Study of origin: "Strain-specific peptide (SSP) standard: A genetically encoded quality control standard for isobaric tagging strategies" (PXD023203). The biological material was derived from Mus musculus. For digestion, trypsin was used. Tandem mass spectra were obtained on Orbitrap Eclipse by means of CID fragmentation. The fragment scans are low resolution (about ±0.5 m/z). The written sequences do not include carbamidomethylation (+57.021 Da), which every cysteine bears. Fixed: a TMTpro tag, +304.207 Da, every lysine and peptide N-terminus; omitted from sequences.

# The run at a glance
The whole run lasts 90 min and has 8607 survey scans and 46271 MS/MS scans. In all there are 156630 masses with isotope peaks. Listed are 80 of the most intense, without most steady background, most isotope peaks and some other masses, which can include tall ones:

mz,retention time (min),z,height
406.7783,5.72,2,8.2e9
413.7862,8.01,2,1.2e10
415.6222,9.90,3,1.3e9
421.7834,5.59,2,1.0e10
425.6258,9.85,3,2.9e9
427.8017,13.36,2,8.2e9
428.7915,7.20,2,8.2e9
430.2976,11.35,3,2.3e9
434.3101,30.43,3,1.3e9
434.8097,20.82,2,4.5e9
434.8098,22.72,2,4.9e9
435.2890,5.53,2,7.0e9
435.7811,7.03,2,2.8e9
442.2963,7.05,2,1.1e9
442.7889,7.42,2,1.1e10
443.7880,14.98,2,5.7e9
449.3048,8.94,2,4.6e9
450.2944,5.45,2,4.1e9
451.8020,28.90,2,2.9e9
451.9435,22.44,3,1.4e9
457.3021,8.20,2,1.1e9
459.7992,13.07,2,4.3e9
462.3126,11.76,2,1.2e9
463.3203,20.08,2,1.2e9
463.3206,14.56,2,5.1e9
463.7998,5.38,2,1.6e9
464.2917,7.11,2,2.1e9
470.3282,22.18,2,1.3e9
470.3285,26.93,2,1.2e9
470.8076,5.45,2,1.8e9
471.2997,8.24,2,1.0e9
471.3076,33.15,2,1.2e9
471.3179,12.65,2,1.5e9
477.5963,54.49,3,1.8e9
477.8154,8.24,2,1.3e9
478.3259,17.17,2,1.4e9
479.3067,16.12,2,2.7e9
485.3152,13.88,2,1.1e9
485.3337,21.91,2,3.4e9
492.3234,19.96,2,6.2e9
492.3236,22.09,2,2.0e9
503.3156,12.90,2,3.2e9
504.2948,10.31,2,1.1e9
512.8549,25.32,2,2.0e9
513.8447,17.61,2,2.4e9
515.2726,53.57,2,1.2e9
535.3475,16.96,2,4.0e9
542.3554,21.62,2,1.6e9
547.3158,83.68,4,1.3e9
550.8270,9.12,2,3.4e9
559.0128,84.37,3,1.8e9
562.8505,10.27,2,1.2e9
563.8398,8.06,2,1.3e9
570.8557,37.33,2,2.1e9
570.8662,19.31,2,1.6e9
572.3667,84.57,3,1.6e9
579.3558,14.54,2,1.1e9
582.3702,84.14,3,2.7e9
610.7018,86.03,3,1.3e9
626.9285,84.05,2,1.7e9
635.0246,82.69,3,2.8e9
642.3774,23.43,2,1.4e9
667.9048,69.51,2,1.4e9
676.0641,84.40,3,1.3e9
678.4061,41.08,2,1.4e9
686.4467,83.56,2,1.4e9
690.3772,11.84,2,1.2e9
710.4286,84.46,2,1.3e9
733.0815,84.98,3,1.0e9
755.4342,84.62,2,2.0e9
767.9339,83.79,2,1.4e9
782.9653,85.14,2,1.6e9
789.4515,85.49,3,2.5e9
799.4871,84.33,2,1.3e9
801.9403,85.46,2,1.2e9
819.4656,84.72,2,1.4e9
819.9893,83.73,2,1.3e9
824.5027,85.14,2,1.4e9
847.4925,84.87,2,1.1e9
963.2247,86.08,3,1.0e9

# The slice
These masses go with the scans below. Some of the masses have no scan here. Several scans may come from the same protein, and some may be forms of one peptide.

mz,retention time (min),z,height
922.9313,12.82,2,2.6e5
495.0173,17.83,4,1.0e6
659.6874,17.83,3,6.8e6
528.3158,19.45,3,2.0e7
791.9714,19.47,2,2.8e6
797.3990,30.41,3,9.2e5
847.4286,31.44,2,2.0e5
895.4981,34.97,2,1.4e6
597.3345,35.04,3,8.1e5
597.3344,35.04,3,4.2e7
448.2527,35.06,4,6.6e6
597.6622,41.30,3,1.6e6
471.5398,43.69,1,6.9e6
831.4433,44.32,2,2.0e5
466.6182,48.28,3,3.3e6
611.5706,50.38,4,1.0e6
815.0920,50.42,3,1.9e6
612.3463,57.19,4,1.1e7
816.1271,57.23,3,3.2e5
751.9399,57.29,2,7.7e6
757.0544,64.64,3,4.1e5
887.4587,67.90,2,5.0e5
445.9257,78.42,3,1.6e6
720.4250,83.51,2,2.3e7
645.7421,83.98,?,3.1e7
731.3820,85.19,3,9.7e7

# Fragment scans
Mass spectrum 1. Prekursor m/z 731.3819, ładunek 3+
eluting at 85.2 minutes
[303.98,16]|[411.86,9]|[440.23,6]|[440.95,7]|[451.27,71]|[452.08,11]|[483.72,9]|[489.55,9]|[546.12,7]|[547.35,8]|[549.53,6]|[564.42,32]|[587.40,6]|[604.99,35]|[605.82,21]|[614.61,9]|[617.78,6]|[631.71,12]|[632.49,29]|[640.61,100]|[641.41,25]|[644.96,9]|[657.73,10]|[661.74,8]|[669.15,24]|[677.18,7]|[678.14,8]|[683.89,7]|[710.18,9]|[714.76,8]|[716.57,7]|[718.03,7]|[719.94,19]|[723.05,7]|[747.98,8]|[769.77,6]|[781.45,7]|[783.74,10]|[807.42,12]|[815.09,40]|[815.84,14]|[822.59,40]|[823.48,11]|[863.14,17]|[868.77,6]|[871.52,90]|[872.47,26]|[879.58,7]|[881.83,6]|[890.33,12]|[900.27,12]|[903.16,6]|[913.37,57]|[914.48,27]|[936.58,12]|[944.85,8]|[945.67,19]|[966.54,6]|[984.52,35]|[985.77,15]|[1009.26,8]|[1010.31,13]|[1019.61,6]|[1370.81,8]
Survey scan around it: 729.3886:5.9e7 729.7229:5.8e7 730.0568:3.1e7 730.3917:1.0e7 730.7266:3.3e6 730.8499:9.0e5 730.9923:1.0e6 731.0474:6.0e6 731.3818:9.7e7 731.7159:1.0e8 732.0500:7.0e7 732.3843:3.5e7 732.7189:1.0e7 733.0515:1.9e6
Annotated peaks: [(303.98, "y2"), (451.27, "y3"), (564.42, "y4"), (913.37, "y7"), (984.52, "y8"), (657.73, "y11++"), (1370.81, "y12"), (489.55, "b2"), (822.59, "b5"), (411.86, "b5++"), (879.58, "b6"), (604.99, "b9++"), (640.61, "b10++"), (669.15, "b11++"), (815.09, "b13++"), (871.52, "b14++"), (547.35, "y4-NH3"), (452.08, "y3 13C"), (823.48, "b5 13C"), (914.48, "y7 13C")]
Match: AISFVGSNQAGEYIFER - 99%
Source protein: Methylmalonate-semialdehyde/malonate-semialdehyde dehydrogenase [acylating], mitochondrial (Aldh6a1, Q9EQ20)

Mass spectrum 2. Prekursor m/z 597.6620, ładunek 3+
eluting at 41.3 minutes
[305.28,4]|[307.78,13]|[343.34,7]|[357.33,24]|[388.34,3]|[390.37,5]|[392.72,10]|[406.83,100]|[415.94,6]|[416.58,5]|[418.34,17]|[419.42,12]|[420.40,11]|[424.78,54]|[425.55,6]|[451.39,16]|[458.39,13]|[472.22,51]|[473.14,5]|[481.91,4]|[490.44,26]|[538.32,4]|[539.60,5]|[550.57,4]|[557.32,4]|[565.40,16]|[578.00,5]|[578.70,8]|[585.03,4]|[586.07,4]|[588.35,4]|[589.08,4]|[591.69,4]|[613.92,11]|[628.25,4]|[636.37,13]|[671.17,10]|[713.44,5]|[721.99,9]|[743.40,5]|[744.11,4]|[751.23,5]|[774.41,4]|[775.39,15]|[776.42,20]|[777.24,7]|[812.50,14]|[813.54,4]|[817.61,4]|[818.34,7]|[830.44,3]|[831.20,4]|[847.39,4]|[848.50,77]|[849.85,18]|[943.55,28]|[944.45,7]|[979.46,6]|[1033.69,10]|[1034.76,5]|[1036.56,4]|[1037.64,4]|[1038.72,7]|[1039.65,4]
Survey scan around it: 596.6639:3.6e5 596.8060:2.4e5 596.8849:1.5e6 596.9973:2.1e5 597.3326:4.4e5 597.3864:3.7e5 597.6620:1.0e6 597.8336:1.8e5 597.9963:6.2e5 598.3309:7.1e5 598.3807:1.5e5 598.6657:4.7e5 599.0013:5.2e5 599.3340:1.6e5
Annotated peaks: [(451.39, "y1"), (565.40, "y2"), (636.37, "y3"), (848.50, "y5"), (424.78, "y5++"), (979.46, "y6"), (490.44, "y6++"), (557.32, "b2"), (307.78, "b3++"), (713.44, "b4"), (357.33, "b4++"), (812.50, "b5"), (406.83, "b5++"), (943.55, "b6"), (472.22, "b6++"), (613.92, "b9++"), (671.17, "b10++"), (813.54, "b5 13C"), (944.45, "b6 13C")]
Match: N[+0.9840]HGVVMPDANK - 95%
Source protein: Methylmalonate-semialdehyde/malonate-semialdehyde dehydrogenase [acylating], mitochondrial (Aldh6a1, Q9EQ20)

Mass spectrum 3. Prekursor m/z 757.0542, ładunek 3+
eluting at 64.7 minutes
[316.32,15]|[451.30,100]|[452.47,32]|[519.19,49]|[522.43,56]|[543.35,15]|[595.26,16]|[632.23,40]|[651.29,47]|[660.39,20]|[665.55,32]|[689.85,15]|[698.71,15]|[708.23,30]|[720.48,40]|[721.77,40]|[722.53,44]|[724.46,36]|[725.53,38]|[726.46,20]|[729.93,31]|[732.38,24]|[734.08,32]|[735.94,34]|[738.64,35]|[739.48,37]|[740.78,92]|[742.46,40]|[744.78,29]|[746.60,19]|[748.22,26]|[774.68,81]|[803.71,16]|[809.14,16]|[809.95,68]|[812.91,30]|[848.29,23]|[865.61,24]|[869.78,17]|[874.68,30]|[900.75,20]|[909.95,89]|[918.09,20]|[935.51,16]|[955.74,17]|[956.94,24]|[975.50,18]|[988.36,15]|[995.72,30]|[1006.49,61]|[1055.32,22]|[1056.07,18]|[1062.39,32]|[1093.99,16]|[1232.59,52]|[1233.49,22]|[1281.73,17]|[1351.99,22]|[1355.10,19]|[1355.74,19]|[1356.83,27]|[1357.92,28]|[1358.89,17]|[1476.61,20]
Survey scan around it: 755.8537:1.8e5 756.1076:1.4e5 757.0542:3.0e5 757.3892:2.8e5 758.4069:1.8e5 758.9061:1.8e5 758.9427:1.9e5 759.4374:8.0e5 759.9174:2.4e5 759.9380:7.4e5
Annotated peaks: [(451.30, "y1"), (522.43, "y2"), (651.29, "y3"), (722.53, "y4"), (1006.49, "b7"), (1232.59, "b9"), (665.55, "b10++"), (1476.61, "b11"), (774.68, "b12++"), (809.95, "b13++"), (874.68, "b14++"), (909.95, "b15++"), (988.36, "b7-H2O"), (543.35, "b8-H2O++"), (729.93, "b11-H2O++"), (865.61, "b14-H2O++"), (632.23, "b3 or y9++"), (738.64, "b11++ or y11-H2O++"), (452.47, "y1 13C"), (1233.49, "b9 13C")]
Match: ET[-18.0106]DGSETPEPFAAEAK - 30%; ETD[-18.0106]GSETPEPFAAEAK - 25%; E[-18.0106]TDGSETPEPFAAEAK - 15%; ETDGS[-18.0106]ETPEPFAAEAK - 10%
Source protein: Staphylococcal nuclease domain-containing protein 1 (Snd1, Q78PY7), if the peptide is right

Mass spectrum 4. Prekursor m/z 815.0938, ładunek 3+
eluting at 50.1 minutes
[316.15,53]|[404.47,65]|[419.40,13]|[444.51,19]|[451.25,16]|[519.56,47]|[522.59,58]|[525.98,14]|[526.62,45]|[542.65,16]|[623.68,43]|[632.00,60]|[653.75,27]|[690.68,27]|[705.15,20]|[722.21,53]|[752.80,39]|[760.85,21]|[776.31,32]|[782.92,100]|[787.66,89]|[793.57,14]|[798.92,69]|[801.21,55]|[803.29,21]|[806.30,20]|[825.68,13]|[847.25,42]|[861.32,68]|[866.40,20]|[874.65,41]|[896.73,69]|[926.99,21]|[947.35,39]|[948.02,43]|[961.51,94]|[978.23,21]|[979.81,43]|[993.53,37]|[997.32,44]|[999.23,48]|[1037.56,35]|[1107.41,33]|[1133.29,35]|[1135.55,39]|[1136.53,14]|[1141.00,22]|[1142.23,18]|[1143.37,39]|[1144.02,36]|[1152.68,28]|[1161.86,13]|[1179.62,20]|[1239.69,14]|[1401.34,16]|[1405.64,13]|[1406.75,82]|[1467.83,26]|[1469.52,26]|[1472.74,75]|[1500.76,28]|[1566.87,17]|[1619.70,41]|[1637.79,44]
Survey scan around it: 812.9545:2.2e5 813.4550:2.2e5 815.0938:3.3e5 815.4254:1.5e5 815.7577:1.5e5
Annotated peaks: [(451.25, "y1"), (522.59, "y2"), (722.21, "y4"), (793.57, "y5"), (1037.56, "y7"), (519.56, "y7++"), (1637.79, "y13"), (806.30, "b4"), (1406.75, "b10"), (752.80, "b11++"), (825.68, "b12++"), (861.32, "b13++"), (896.73, "b14++"), (961.51, "b15++"), (997.32, "b16++")]
Match: RETDGSETPEPFAAEAK - 98%
Source protein: Staphylococcal nuclease domain-containing protein 1 (Snd1, Q78PY7)

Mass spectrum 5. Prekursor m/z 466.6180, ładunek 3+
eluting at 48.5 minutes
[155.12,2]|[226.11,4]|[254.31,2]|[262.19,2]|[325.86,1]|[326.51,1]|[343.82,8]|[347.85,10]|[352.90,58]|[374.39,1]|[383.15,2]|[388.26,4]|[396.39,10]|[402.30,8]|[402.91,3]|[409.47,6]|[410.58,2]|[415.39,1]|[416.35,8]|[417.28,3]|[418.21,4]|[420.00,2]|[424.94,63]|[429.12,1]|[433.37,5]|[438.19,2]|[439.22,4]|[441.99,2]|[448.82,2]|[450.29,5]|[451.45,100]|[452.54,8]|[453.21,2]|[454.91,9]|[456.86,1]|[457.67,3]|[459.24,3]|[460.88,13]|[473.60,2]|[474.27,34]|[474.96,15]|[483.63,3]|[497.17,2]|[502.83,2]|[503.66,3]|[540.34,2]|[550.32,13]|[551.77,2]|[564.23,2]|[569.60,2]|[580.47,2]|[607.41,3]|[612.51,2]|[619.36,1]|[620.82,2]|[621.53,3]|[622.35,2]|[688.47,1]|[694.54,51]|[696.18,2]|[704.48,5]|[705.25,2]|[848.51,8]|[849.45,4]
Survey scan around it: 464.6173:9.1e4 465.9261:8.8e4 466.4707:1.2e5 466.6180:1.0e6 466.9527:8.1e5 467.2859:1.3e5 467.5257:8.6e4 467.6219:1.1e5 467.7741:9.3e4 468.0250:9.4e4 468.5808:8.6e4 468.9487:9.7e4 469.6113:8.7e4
Annotated peaks: [(451.45, "y1"), (550.32, "y2"), (607.41, "y3"), (704.48, "y4"), (352.90, "y4++"), (483.63, "y6++"), (580.47, "b2"), (694.54, "b3"), (347.85, "b3++"), (396.39, "b4++"), (848.51, "b5"), (424.94, "b5++"), (474.27, "b6++"), (343.82, "y4-H2O++"), (460.88, "parent-H2O+++"), (452.54, "y1 13C"), (849.45, "b5 13C")]
Match: QFNPGVK - 99%
Source protein: Kininogen-1 (Kng1, O08677)

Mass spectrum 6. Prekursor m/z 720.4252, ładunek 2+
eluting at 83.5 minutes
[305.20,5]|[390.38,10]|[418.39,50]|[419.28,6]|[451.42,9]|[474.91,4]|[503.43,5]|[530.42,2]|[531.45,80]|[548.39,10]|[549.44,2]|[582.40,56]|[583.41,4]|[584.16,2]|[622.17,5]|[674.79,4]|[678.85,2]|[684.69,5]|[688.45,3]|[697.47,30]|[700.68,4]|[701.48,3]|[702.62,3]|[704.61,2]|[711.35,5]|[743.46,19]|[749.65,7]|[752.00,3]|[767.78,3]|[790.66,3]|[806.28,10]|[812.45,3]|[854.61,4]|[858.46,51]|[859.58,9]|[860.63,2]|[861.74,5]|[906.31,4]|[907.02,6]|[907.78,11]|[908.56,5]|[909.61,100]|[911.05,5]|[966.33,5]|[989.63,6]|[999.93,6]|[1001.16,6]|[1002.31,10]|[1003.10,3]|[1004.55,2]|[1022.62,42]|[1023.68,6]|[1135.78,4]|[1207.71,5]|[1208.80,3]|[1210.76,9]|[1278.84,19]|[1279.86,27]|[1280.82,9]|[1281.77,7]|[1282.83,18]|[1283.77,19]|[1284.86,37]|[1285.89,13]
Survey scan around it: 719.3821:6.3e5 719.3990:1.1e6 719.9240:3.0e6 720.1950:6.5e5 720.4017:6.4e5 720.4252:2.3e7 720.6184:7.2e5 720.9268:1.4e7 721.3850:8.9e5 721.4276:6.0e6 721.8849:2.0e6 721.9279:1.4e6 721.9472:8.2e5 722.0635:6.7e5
Annotated peaks: [(451.42, "y1"), (582.40, "y2"), (697.47, "y3"), (812.45, "y4"), (909.61, "y5"), (1022.62, "y6"), (418.39, "b1"), (531.45, "b2"), (743.46, "b4"), (858.46, "b5"), (989.63, "b6"), (1004.55, "y6-H2O"), (390.38, "a1"), (503.43, "a2"), (419.28, "b1 13C"), (583.41, "y2 13C"), (859.58, "b5 13C"), (1023.68, "y6 13C")]
Match: LLPDDMK - 99%
Source protein: Long-chain-fatty-acid--CoA ligase 5 (Acsl5, Q8JZR0)

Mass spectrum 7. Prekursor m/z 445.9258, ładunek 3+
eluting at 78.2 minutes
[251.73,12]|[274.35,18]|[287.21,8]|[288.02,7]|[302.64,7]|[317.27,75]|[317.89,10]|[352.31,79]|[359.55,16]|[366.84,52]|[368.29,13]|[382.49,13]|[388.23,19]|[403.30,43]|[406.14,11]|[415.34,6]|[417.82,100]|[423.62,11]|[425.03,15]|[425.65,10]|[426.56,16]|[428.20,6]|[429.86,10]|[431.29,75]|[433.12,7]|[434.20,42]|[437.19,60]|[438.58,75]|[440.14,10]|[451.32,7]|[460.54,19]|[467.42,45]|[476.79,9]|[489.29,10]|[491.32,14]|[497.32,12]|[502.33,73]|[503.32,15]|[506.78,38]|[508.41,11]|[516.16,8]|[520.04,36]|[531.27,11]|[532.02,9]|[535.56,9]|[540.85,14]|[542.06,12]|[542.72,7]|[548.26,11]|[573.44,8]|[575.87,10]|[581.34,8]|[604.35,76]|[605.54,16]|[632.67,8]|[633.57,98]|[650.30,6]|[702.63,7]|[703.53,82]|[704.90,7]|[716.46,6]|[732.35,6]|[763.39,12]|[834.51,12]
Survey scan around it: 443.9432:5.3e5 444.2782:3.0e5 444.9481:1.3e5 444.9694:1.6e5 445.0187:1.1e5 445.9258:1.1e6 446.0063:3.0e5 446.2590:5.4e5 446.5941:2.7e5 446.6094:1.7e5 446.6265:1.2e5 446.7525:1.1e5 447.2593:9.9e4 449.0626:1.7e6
Annotated peaks: [(274.35, "y2"), (403.30, "y3"), (502.33, "y4"), (251.73, "y4++"), (633.57, "y5"), (317.27, "y5++"), (732.35, "y6"), (366.84, "y6++"), (423.62, "y7++"), (434.20, "b1"), (491.32, "b2"), (604.35, "b3"), (703.53, "b4"), (352.31, "b4++"), (834.51, "b5"), (417.82, "b5++"), (467.42, "b6++"), (581.34, "b8++"), (440.14, "parent-H2O+++"), (503.32, "y4 13C"), (605.54, "b3 13C")]
Match: EGLVMVEVR - 99%
Source protein: Staphylococcal nuclease domain-containing protein 1 (Snd1, Q78PY7)

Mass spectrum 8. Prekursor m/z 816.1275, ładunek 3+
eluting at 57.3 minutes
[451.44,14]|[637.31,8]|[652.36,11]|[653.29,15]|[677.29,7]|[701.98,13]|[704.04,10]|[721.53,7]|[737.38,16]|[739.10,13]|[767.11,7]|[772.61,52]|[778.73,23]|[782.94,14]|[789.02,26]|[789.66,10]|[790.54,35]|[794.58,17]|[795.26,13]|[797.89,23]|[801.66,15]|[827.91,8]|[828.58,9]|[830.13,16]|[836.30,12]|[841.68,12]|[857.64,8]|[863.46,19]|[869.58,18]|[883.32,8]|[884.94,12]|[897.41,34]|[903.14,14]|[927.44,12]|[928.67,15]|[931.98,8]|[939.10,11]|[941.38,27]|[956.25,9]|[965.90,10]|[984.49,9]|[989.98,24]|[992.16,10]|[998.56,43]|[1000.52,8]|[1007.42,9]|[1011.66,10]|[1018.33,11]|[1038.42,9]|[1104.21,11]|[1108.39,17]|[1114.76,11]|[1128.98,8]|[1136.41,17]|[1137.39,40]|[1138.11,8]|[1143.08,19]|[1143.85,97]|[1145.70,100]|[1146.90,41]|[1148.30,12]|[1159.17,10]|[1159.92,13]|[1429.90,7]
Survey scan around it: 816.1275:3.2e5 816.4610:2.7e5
Annotated peaks: [(451.44, "y1"), (653.29, "y3"), (790.54, "y4"), (721.53, "y10++"), (778.73, "y11++"), (737.38, "b1"), (794.58, "b2"), (1429.90, "b8"), (772.61, "b9++"), (897.41, "b11++"), (941.38, "b12++"), (998.56, "b13++"), (1000.52, "y6-NH3"), (931.98, "b12-H2O++"), (863.46, "a3")]
Match: KGPNGYGFNLHSDK - 99%
Source protein: Na(+)/H(+) exchange regulatory cofactor NHE-RF1 (Nherf1, P70441)

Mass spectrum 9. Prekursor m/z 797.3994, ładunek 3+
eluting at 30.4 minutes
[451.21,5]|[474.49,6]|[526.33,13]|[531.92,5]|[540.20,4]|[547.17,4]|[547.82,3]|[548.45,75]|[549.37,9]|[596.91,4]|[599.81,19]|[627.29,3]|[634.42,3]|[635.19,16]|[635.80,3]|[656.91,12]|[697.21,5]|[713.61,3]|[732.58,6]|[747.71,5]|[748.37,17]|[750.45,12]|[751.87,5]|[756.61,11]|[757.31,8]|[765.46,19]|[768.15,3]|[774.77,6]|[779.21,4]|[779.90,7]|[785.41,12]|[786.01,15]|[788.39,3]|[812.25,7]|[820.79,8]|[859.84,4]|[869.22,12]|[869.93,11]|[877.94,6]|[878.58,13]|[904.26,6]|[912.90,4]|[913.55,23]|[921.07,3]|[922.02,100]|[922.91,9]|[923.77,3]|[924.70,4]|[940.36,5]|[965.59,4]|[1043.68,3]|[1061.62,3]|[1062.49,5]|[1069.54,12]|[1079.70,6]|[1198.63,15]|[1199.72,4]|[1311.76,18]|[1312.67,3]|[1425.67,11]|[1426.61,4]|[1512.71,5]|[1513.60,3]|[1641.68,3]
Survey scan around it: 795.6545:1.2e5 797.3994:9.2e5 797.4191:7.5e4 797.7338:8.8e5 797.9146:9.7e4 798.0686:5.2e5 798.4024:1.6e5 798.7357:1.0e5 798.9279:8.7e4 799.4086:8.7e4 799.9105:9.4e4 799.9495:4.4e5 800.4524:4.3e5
Annotated peaks: [(548.45, "y2"), (750.45, "y4"), (878.58, "y5"), (965.59, "y6"), (1079.70, "y7"), (596.91, "y8++"), (921.07, "y14++"), (940.36, "b7"), (1069.54, "b8"), (1198.63, "b9"), (599.81, "b9++"), (1311.76, "b10"), (1425.67, "b11"), (713.61, "b11++"), (1512.71, "b12"), (820.79, "b13++"), (922.02, "b15++"), (1061.62, "y7-H2O"), (526.33, "b8-H2O++"), (549.37, "y2 13C"), (1199.72, "b9 13C"), (1312.67, "b10 13C"), (1426.61, "b11 13C"), (1513.60, "b12 13C")]
Match: SASSDTSEELNSQDSPK - 99%
Source protein: Na(+)/H(+) exchange regulatory cofactor NHE-RF1 (Nherf1, P70441)

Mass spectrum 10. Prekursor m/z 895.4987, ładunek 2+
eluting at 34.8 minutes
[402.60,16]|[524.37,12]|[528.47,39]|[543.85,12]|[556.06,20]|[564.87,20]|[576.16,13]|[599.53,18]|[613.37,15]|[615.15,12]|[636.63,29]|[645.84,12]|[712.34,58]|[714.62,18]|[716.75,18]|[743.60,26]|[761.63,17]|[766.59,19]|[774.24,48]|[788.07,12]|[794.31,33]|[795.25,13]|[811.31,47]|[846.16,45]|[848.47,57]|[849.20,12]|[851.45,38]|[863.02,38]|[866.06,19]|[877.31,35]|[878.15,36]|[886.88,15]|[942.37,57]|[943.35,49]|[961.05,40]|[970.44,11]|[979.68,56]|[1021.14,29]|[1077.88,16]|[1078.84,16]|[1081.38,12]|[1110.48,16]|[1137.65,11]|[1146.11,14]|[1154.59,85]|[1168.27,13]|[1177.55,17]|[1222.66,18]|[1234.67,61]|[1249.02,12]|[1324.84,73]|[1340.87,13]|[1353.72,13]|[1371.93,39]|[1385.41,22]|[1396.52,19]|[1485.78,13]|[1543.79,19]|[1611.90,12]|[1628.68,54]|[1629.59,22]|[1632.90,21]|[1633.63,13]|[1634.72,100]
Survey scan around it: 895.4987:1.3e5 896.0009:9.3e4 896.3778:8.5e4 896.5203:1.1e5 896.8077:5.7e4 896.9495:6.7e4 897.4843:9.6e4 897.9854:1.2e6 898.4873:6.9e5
Compared with scan 2, the neutral mass is about 0.98 Da lighter. The peaks in common include that scan's y3, y5 and y6.
Annotated peaks: [(636.63, "y3"), (848.47, "y5"), (979.68, "y6"), (1177.55, "y8"), (1234.67, "y9"), (1371.93, "y10"), (556.06, "b2"), (613.37, "b3"), (712.34, "b4"), (811.31, "b5"), (942.37, "b6"), (1154.59, "b8"), (1353.72, "y10-H2O"), (1137.65, "b8-NH3"), (528.47, "a2")]
Match: NHGVVMPDANK - 99%
Source protein: Methylmalonate-semialdehyde/malonate-semialdehyde dehydrogenase [acylating], mitochondrial (Aldh6a1, Q9EQ20)

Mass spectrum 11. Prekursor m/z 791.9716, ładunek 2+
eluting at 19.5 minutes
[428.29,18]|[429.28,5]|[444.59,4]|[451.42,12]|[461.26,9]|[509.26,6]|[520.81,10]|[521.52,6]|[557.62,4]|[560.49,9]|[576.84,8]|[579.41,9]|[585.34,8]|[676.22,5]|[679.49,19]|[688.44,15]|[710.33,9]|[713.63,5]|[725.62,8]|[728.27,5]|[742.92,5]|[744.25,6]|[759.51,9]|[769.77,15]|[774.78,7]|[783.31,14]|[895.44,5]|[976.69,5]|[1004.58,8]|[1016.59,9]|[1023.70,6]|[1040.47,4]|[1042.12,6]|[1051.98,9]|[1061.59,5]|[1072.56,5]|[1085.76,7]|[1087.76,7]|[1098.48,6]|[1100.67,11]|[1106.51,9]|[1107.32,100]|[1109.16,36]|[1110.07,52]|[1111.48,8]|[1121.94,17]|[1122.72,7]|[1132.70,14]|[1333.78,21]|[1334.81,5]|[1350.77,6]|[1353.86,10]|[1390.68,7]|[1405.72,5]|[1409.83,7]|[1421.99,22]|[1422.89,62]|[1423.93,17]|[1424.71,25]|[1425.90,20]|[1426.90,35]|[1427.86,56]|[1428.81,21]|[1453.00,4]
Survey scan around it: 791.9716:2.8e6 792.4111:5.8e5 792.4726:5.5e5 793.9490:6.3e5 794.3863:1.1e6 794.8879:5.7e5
Annotated peaks: [(451.42, "y1"), (579.41, "y3"), (710.33, "y4"), (895.44, "y6"), (1023.70, "y7"), (461.26, "b1"), (560.49, "b2"), (688.44, "b3"), (759.51, "b4"), (1004.58, "b6"), (1061.59, "b7"), (1132.70, "b8"), (976.69, "a6"), (783.31, "parent-H2O++")]
Match: RVQANMGAK - 90%
Source protein: Methylmalonate-semialdehyde/malonate-semialdehyde dehydrogenase [acylating], mitochondrial (Aldh6a1, Q9EQ20)

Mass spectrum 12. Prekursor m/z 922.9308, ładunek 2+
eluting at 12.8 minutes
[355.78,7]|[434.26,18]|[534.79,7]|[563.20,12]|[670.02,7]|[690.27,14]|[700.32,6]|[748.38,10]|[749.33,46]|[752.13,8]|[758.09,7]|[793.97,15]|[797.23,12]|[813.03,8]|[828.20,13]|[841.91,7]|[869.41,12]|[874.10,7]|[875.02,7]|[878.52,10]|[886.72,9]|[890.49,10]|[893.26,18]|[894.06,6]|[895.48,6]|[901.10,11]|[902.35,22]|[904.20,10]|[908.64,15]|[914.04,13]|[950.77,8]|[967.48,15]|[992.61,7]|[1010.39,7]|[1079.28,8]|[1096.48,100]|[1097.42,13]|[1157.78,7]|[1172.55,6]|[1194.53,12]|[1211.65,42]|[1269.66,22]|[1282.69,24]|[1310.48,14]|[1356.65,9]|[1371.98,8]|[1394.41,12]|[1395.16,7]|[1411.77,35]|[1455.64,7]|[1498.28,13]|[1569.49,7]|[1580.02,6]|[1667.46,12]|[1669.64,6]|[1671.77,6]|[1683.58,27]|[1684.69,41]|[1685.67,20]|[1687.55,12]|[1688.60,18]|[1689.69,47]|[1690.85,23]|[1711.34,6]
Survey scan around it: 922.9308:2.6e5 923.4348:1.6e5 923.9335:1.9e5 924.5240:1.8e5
Annotated peaks: [(690.27, "y6"), (967.48, "y8"), (1096.48, "y9"), (1211.65, "y10"), (1282.69, "y11"), (1411.77, "y12"), (434.26, "b1"), (563.20, "b2"), (749.33, "b4"), (878.52, "b5"), (992.61, "b6"), (1269.66, "b8"), (1356.65, "b9"), (1455.64, "b10"), (1569.49, "b11"), (1194.53, "y10-NH3"), (914.04, "parent-H2O++"), (1097.42, "y9 13C")]
Match: EEADENYNSVNTR - 99%
Source protein: Syntaxin-4 (Stx4, P70452)

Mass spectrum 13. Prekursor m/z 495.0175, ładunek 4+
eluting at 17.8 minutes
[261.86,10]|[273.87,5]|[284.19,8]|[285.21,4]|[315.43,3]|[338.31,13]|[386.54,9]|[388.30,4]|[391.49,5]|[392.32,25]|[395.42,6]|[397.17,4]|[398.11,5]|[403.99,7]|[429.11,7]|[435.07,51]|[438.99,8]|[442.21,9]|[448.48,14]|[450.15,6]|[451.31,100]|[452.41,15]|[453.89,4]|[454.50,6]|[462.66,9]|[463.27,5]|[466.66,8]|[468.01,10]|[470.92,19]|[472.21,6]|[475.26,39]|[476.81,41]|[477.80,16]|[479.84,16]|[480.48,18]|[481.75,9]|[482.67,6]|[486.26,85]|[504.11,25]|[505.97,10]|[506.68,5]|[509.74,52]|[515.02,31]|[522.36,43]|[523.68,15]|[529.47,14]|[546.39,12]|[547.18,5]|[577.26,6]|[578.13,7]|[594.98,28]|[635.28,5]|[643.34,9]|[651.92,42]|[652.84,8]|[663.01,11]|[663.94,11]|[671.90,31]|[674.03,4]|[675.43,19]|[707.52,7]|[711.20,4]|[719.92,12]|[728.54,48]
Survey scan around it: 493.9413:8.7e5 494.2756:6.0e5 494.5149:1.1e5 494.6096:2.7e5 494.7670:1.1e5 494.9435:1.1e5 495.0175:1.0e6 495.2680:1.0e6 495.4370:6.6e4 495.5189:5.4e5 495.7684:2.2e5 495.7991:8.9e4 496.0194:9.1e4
Annotated peaks: [(451.31, "y1"), (522.36, "y2"), (261.86, "y2++"), (515.02, "y6++"), (594.98, "y7++"), (651.92, "y8++"), (435.07, "y8+++"), (392.32, "b1"), (546.39, "b3"), (675.43, "b4"), (475.26, "b6++"), (671.90, "b9++"), (728.54, "b10++"), (663.01, "b9-H2O++"), (452.41, "y1 13C")]
Match: SPGENCQHQLAK - 99%
Source protein: Tetratricopeptide repeat protein 38 (Ttc38, A3KMP2)

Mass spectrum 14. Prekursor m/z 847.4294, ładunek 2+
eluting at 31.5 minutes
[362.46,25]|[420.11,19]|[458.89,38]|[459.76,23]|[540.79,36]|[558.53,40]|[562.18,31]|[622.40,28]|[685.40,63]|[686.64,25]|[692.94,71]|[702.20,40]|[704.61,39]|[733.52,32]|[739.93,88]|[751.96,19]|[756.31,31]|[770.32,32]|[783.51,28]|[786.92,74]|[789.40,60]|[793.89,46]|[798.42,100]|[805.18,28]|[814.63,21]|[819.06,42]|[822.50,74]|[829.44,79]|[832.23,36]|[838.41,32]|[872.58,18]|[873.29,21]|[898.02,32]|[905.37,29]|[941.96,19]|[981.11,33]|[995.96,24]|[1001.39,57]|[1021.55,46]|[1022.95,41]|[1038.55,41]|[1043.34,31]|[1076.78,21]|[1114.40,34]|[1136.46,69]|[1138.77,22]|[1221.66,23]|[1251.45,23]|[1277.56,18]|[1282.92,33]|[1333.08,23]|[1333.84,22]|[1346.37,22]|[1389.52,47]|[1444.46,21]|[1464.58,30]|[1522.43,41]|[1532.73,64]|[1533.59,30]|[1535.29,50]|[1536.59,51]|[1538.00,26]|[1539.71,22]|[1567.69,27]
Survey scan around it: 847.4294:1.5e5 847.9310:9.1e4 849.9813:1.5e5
Annotated peaks: [(905.37, "y8"), (1136.46, "y11"), (702.20, "b5"), (789.40, "b6"), (1001.39, "b8"), (838.41, "parent-H2O++")]
Match: GPVSGSPDSMNVSR - 99%
Source protein: Inhibitor of nuclear factor kappa-B kinase subunit beta (Ikbkb, O88351)

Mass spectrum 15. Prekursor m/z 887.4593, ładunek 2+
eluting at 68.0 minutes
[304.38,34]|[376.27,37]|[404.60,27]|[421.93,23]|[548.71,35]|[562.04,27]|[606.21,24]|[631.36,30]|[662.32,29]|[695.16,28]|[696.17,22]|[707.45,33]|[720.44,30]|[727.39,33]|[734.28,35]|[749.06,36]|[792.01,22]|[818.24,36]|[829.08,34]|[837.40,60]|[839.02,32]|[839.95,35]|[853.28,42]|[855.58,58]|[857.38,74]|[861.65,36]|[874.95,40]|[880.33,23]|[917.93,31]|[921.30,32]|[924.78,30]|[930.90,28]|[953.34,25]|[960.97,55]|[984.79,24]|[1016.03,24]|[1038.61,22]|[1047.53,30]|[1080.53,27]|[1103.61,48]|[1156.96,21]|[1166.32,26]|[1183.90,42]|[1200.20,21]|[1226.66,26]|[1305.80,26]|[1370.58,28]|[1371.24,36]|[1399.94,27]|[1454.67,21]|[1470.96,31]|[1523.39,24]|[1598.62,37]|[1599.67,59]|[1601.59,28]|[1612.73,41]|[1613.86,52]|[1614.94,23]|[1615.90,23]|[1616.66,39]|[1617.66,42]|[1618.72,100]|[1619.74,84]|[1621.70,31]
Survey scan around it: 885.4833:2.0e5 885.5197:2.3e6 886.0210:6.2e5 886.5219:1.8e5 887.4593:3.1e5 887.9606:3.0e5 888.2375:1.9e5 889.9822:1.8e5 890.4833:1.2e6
Against scan 1, this peptide measures about 418.22 Da lighter. The peaks in common include that scan's y2, y8 and y12. Moved by the same mass: scan 1's b5 to 404.60 (b1 here).
Annotated peaks: [(304.38, "y2"), (727.39, "y5"), (984.79, "y8"), (1226.66, "y10"), (1370.58, "y12"), (404.60, "b1"), (548.71, "b3"), (662.32, "b4"), (861.65, "b6"), (1047.53, "b8"), (1470.96, "b11"), (1305.80, "b10-H2O"), (376.27, "a1")]
Match: VGSNQAGEYIFER - 99%
Source protein: Methylmalonate-semialdehyde/malonate-semialdehyde dehydrogenase [acylating], mitochondrial (Aldh6a1, Q9EQ20)

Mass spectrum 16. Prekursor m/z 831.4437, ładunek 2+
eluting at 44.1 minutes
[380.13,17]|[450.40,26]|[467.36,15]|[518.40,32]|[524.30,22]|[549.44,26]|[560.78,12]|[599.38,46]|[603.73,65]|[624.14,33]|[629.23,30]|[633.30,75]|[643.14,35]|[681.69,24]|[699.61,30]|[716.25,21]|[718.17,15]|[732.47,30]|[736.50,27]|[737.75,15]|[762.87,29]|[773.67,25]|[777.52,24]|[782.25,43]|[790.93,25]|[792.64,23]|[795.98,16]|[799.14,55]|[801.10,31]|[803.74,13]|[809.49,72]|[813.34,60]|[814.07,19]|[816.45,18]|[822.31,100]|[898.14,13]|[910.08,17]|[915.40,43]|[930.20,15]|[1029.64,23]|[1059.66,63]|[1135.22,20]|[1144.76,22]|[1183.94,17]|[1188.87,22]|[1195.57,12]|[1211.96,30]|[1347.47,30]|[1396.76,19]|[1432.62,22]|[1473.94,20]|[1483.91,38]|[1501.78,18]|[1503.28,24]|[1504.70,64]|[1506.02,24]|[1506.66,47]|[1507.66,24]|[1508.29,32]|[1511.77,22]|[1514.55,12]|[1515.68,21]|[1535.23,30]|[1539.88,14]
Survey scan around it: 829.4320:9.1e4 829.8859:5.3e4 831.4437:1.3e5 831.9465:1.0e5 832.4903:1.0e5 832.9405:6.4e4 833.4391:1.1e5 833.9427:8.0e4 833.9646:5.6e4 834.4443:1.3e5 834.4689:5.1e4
Annotated peaks: [(518.40, "y4"), (633.30, "y5"), (1059.66, "y9"), (603.73, "b4"), (1029.64, "b8"), (1144.76, "b9"), (822.31, "parent-H2O++")]
Match: GLGAPLTDDQQSR - 90%
Source protein: TRIO and F-actin-binding protein (Triobp, Q99KW3)

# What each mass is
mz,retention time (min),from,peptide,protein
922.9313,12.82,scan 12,EEADENYNSVNTR,Stx4
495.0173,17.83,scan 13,SPGENCQHQLAK,Ttc38
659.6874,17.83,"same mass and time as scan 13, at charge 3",SPGENCQHQLAK,Ttc38
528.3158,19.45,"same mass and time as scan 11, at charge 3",RVQANMGAK,Aldh6a1
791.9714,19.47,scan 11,RVQANMGAK,Aldh6a1
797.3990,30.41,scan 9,SASSDTSEELNSQDSPK,Nherf1
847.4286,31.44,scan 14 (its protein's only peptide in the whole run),GPVSGSPDSMNVSR,Ikbkb (rests on one peptide)
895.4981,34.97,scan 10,NHGVVMPDANK,Aldh6a1
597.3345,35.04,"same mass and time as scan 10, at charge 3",NHGVVMPDANK,Aldh6a1
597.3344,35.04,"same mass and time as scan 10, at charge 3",NHGVVMPDANK,Aldh6a1
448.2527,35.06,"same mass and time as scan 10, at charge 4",NHGVVMPDANK,Aldh6a1
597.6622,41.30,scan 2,N[+0.9840]HGVVMPDANK,Aldh6a1
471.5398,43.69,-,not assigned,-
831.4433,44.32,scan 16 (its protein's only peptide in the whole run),GLGAPLTDDQQSR,Triobp (rests on one peptide)
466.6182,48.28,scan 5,QFNPGVK,Kng1
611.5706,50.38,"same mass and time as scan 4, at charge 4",RETDGSETPEPFAAEAK,Snd1
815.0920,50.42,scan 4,RETDGSETPEPFAAEAK,Snd1
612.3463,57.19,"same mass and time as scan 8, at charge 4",KGPNGYGFNLHSDK,Nherf1
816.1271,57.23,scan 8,KGPNGYGFNLHSDK,Nherf1
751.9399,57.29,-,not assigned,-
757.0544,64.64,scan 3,ET[-18.0106]DGSETPEPFAAEAK (only a guess),"Snd1, if the peptide is right"
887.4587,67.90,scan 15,VGSNQAGEYIFER,Aldh6a1
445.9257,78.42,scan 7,EGLVMVEVR,Snd1
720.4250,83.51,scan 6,LLPDDMK,Acsl5
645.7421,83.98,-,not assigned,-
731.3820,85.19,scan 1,AISFVGSNQAGEYIFER,Aldh6a1

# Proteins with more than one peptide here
- Scans 1, 2, 10, 11 and 15: 4 peptides of Methylmalonate-semialdehyde/malonate-semialdehyde dehydrogenase [acylating], mitochondrial (Aldh6a1, Q9EQ20). These scans cover residues 256-272 and 279-298 of its 535 residues.
- Scans 4 and 7: 2 peptides of Staphylococcal nuclease domain-containing protein 1 (Snd1, Q78PY7). These scans cover residues 233-249 and 858-866 of its 910 residues. Scan 3 may belong here too.
- Scans 8 and 9: 2 peptides of Na(+)/H(+) exchange regulatory cofactor NHE-RF1 (Nherf1, P70441). These scans cover residues 154-167 and 283-299 of its 355 residues.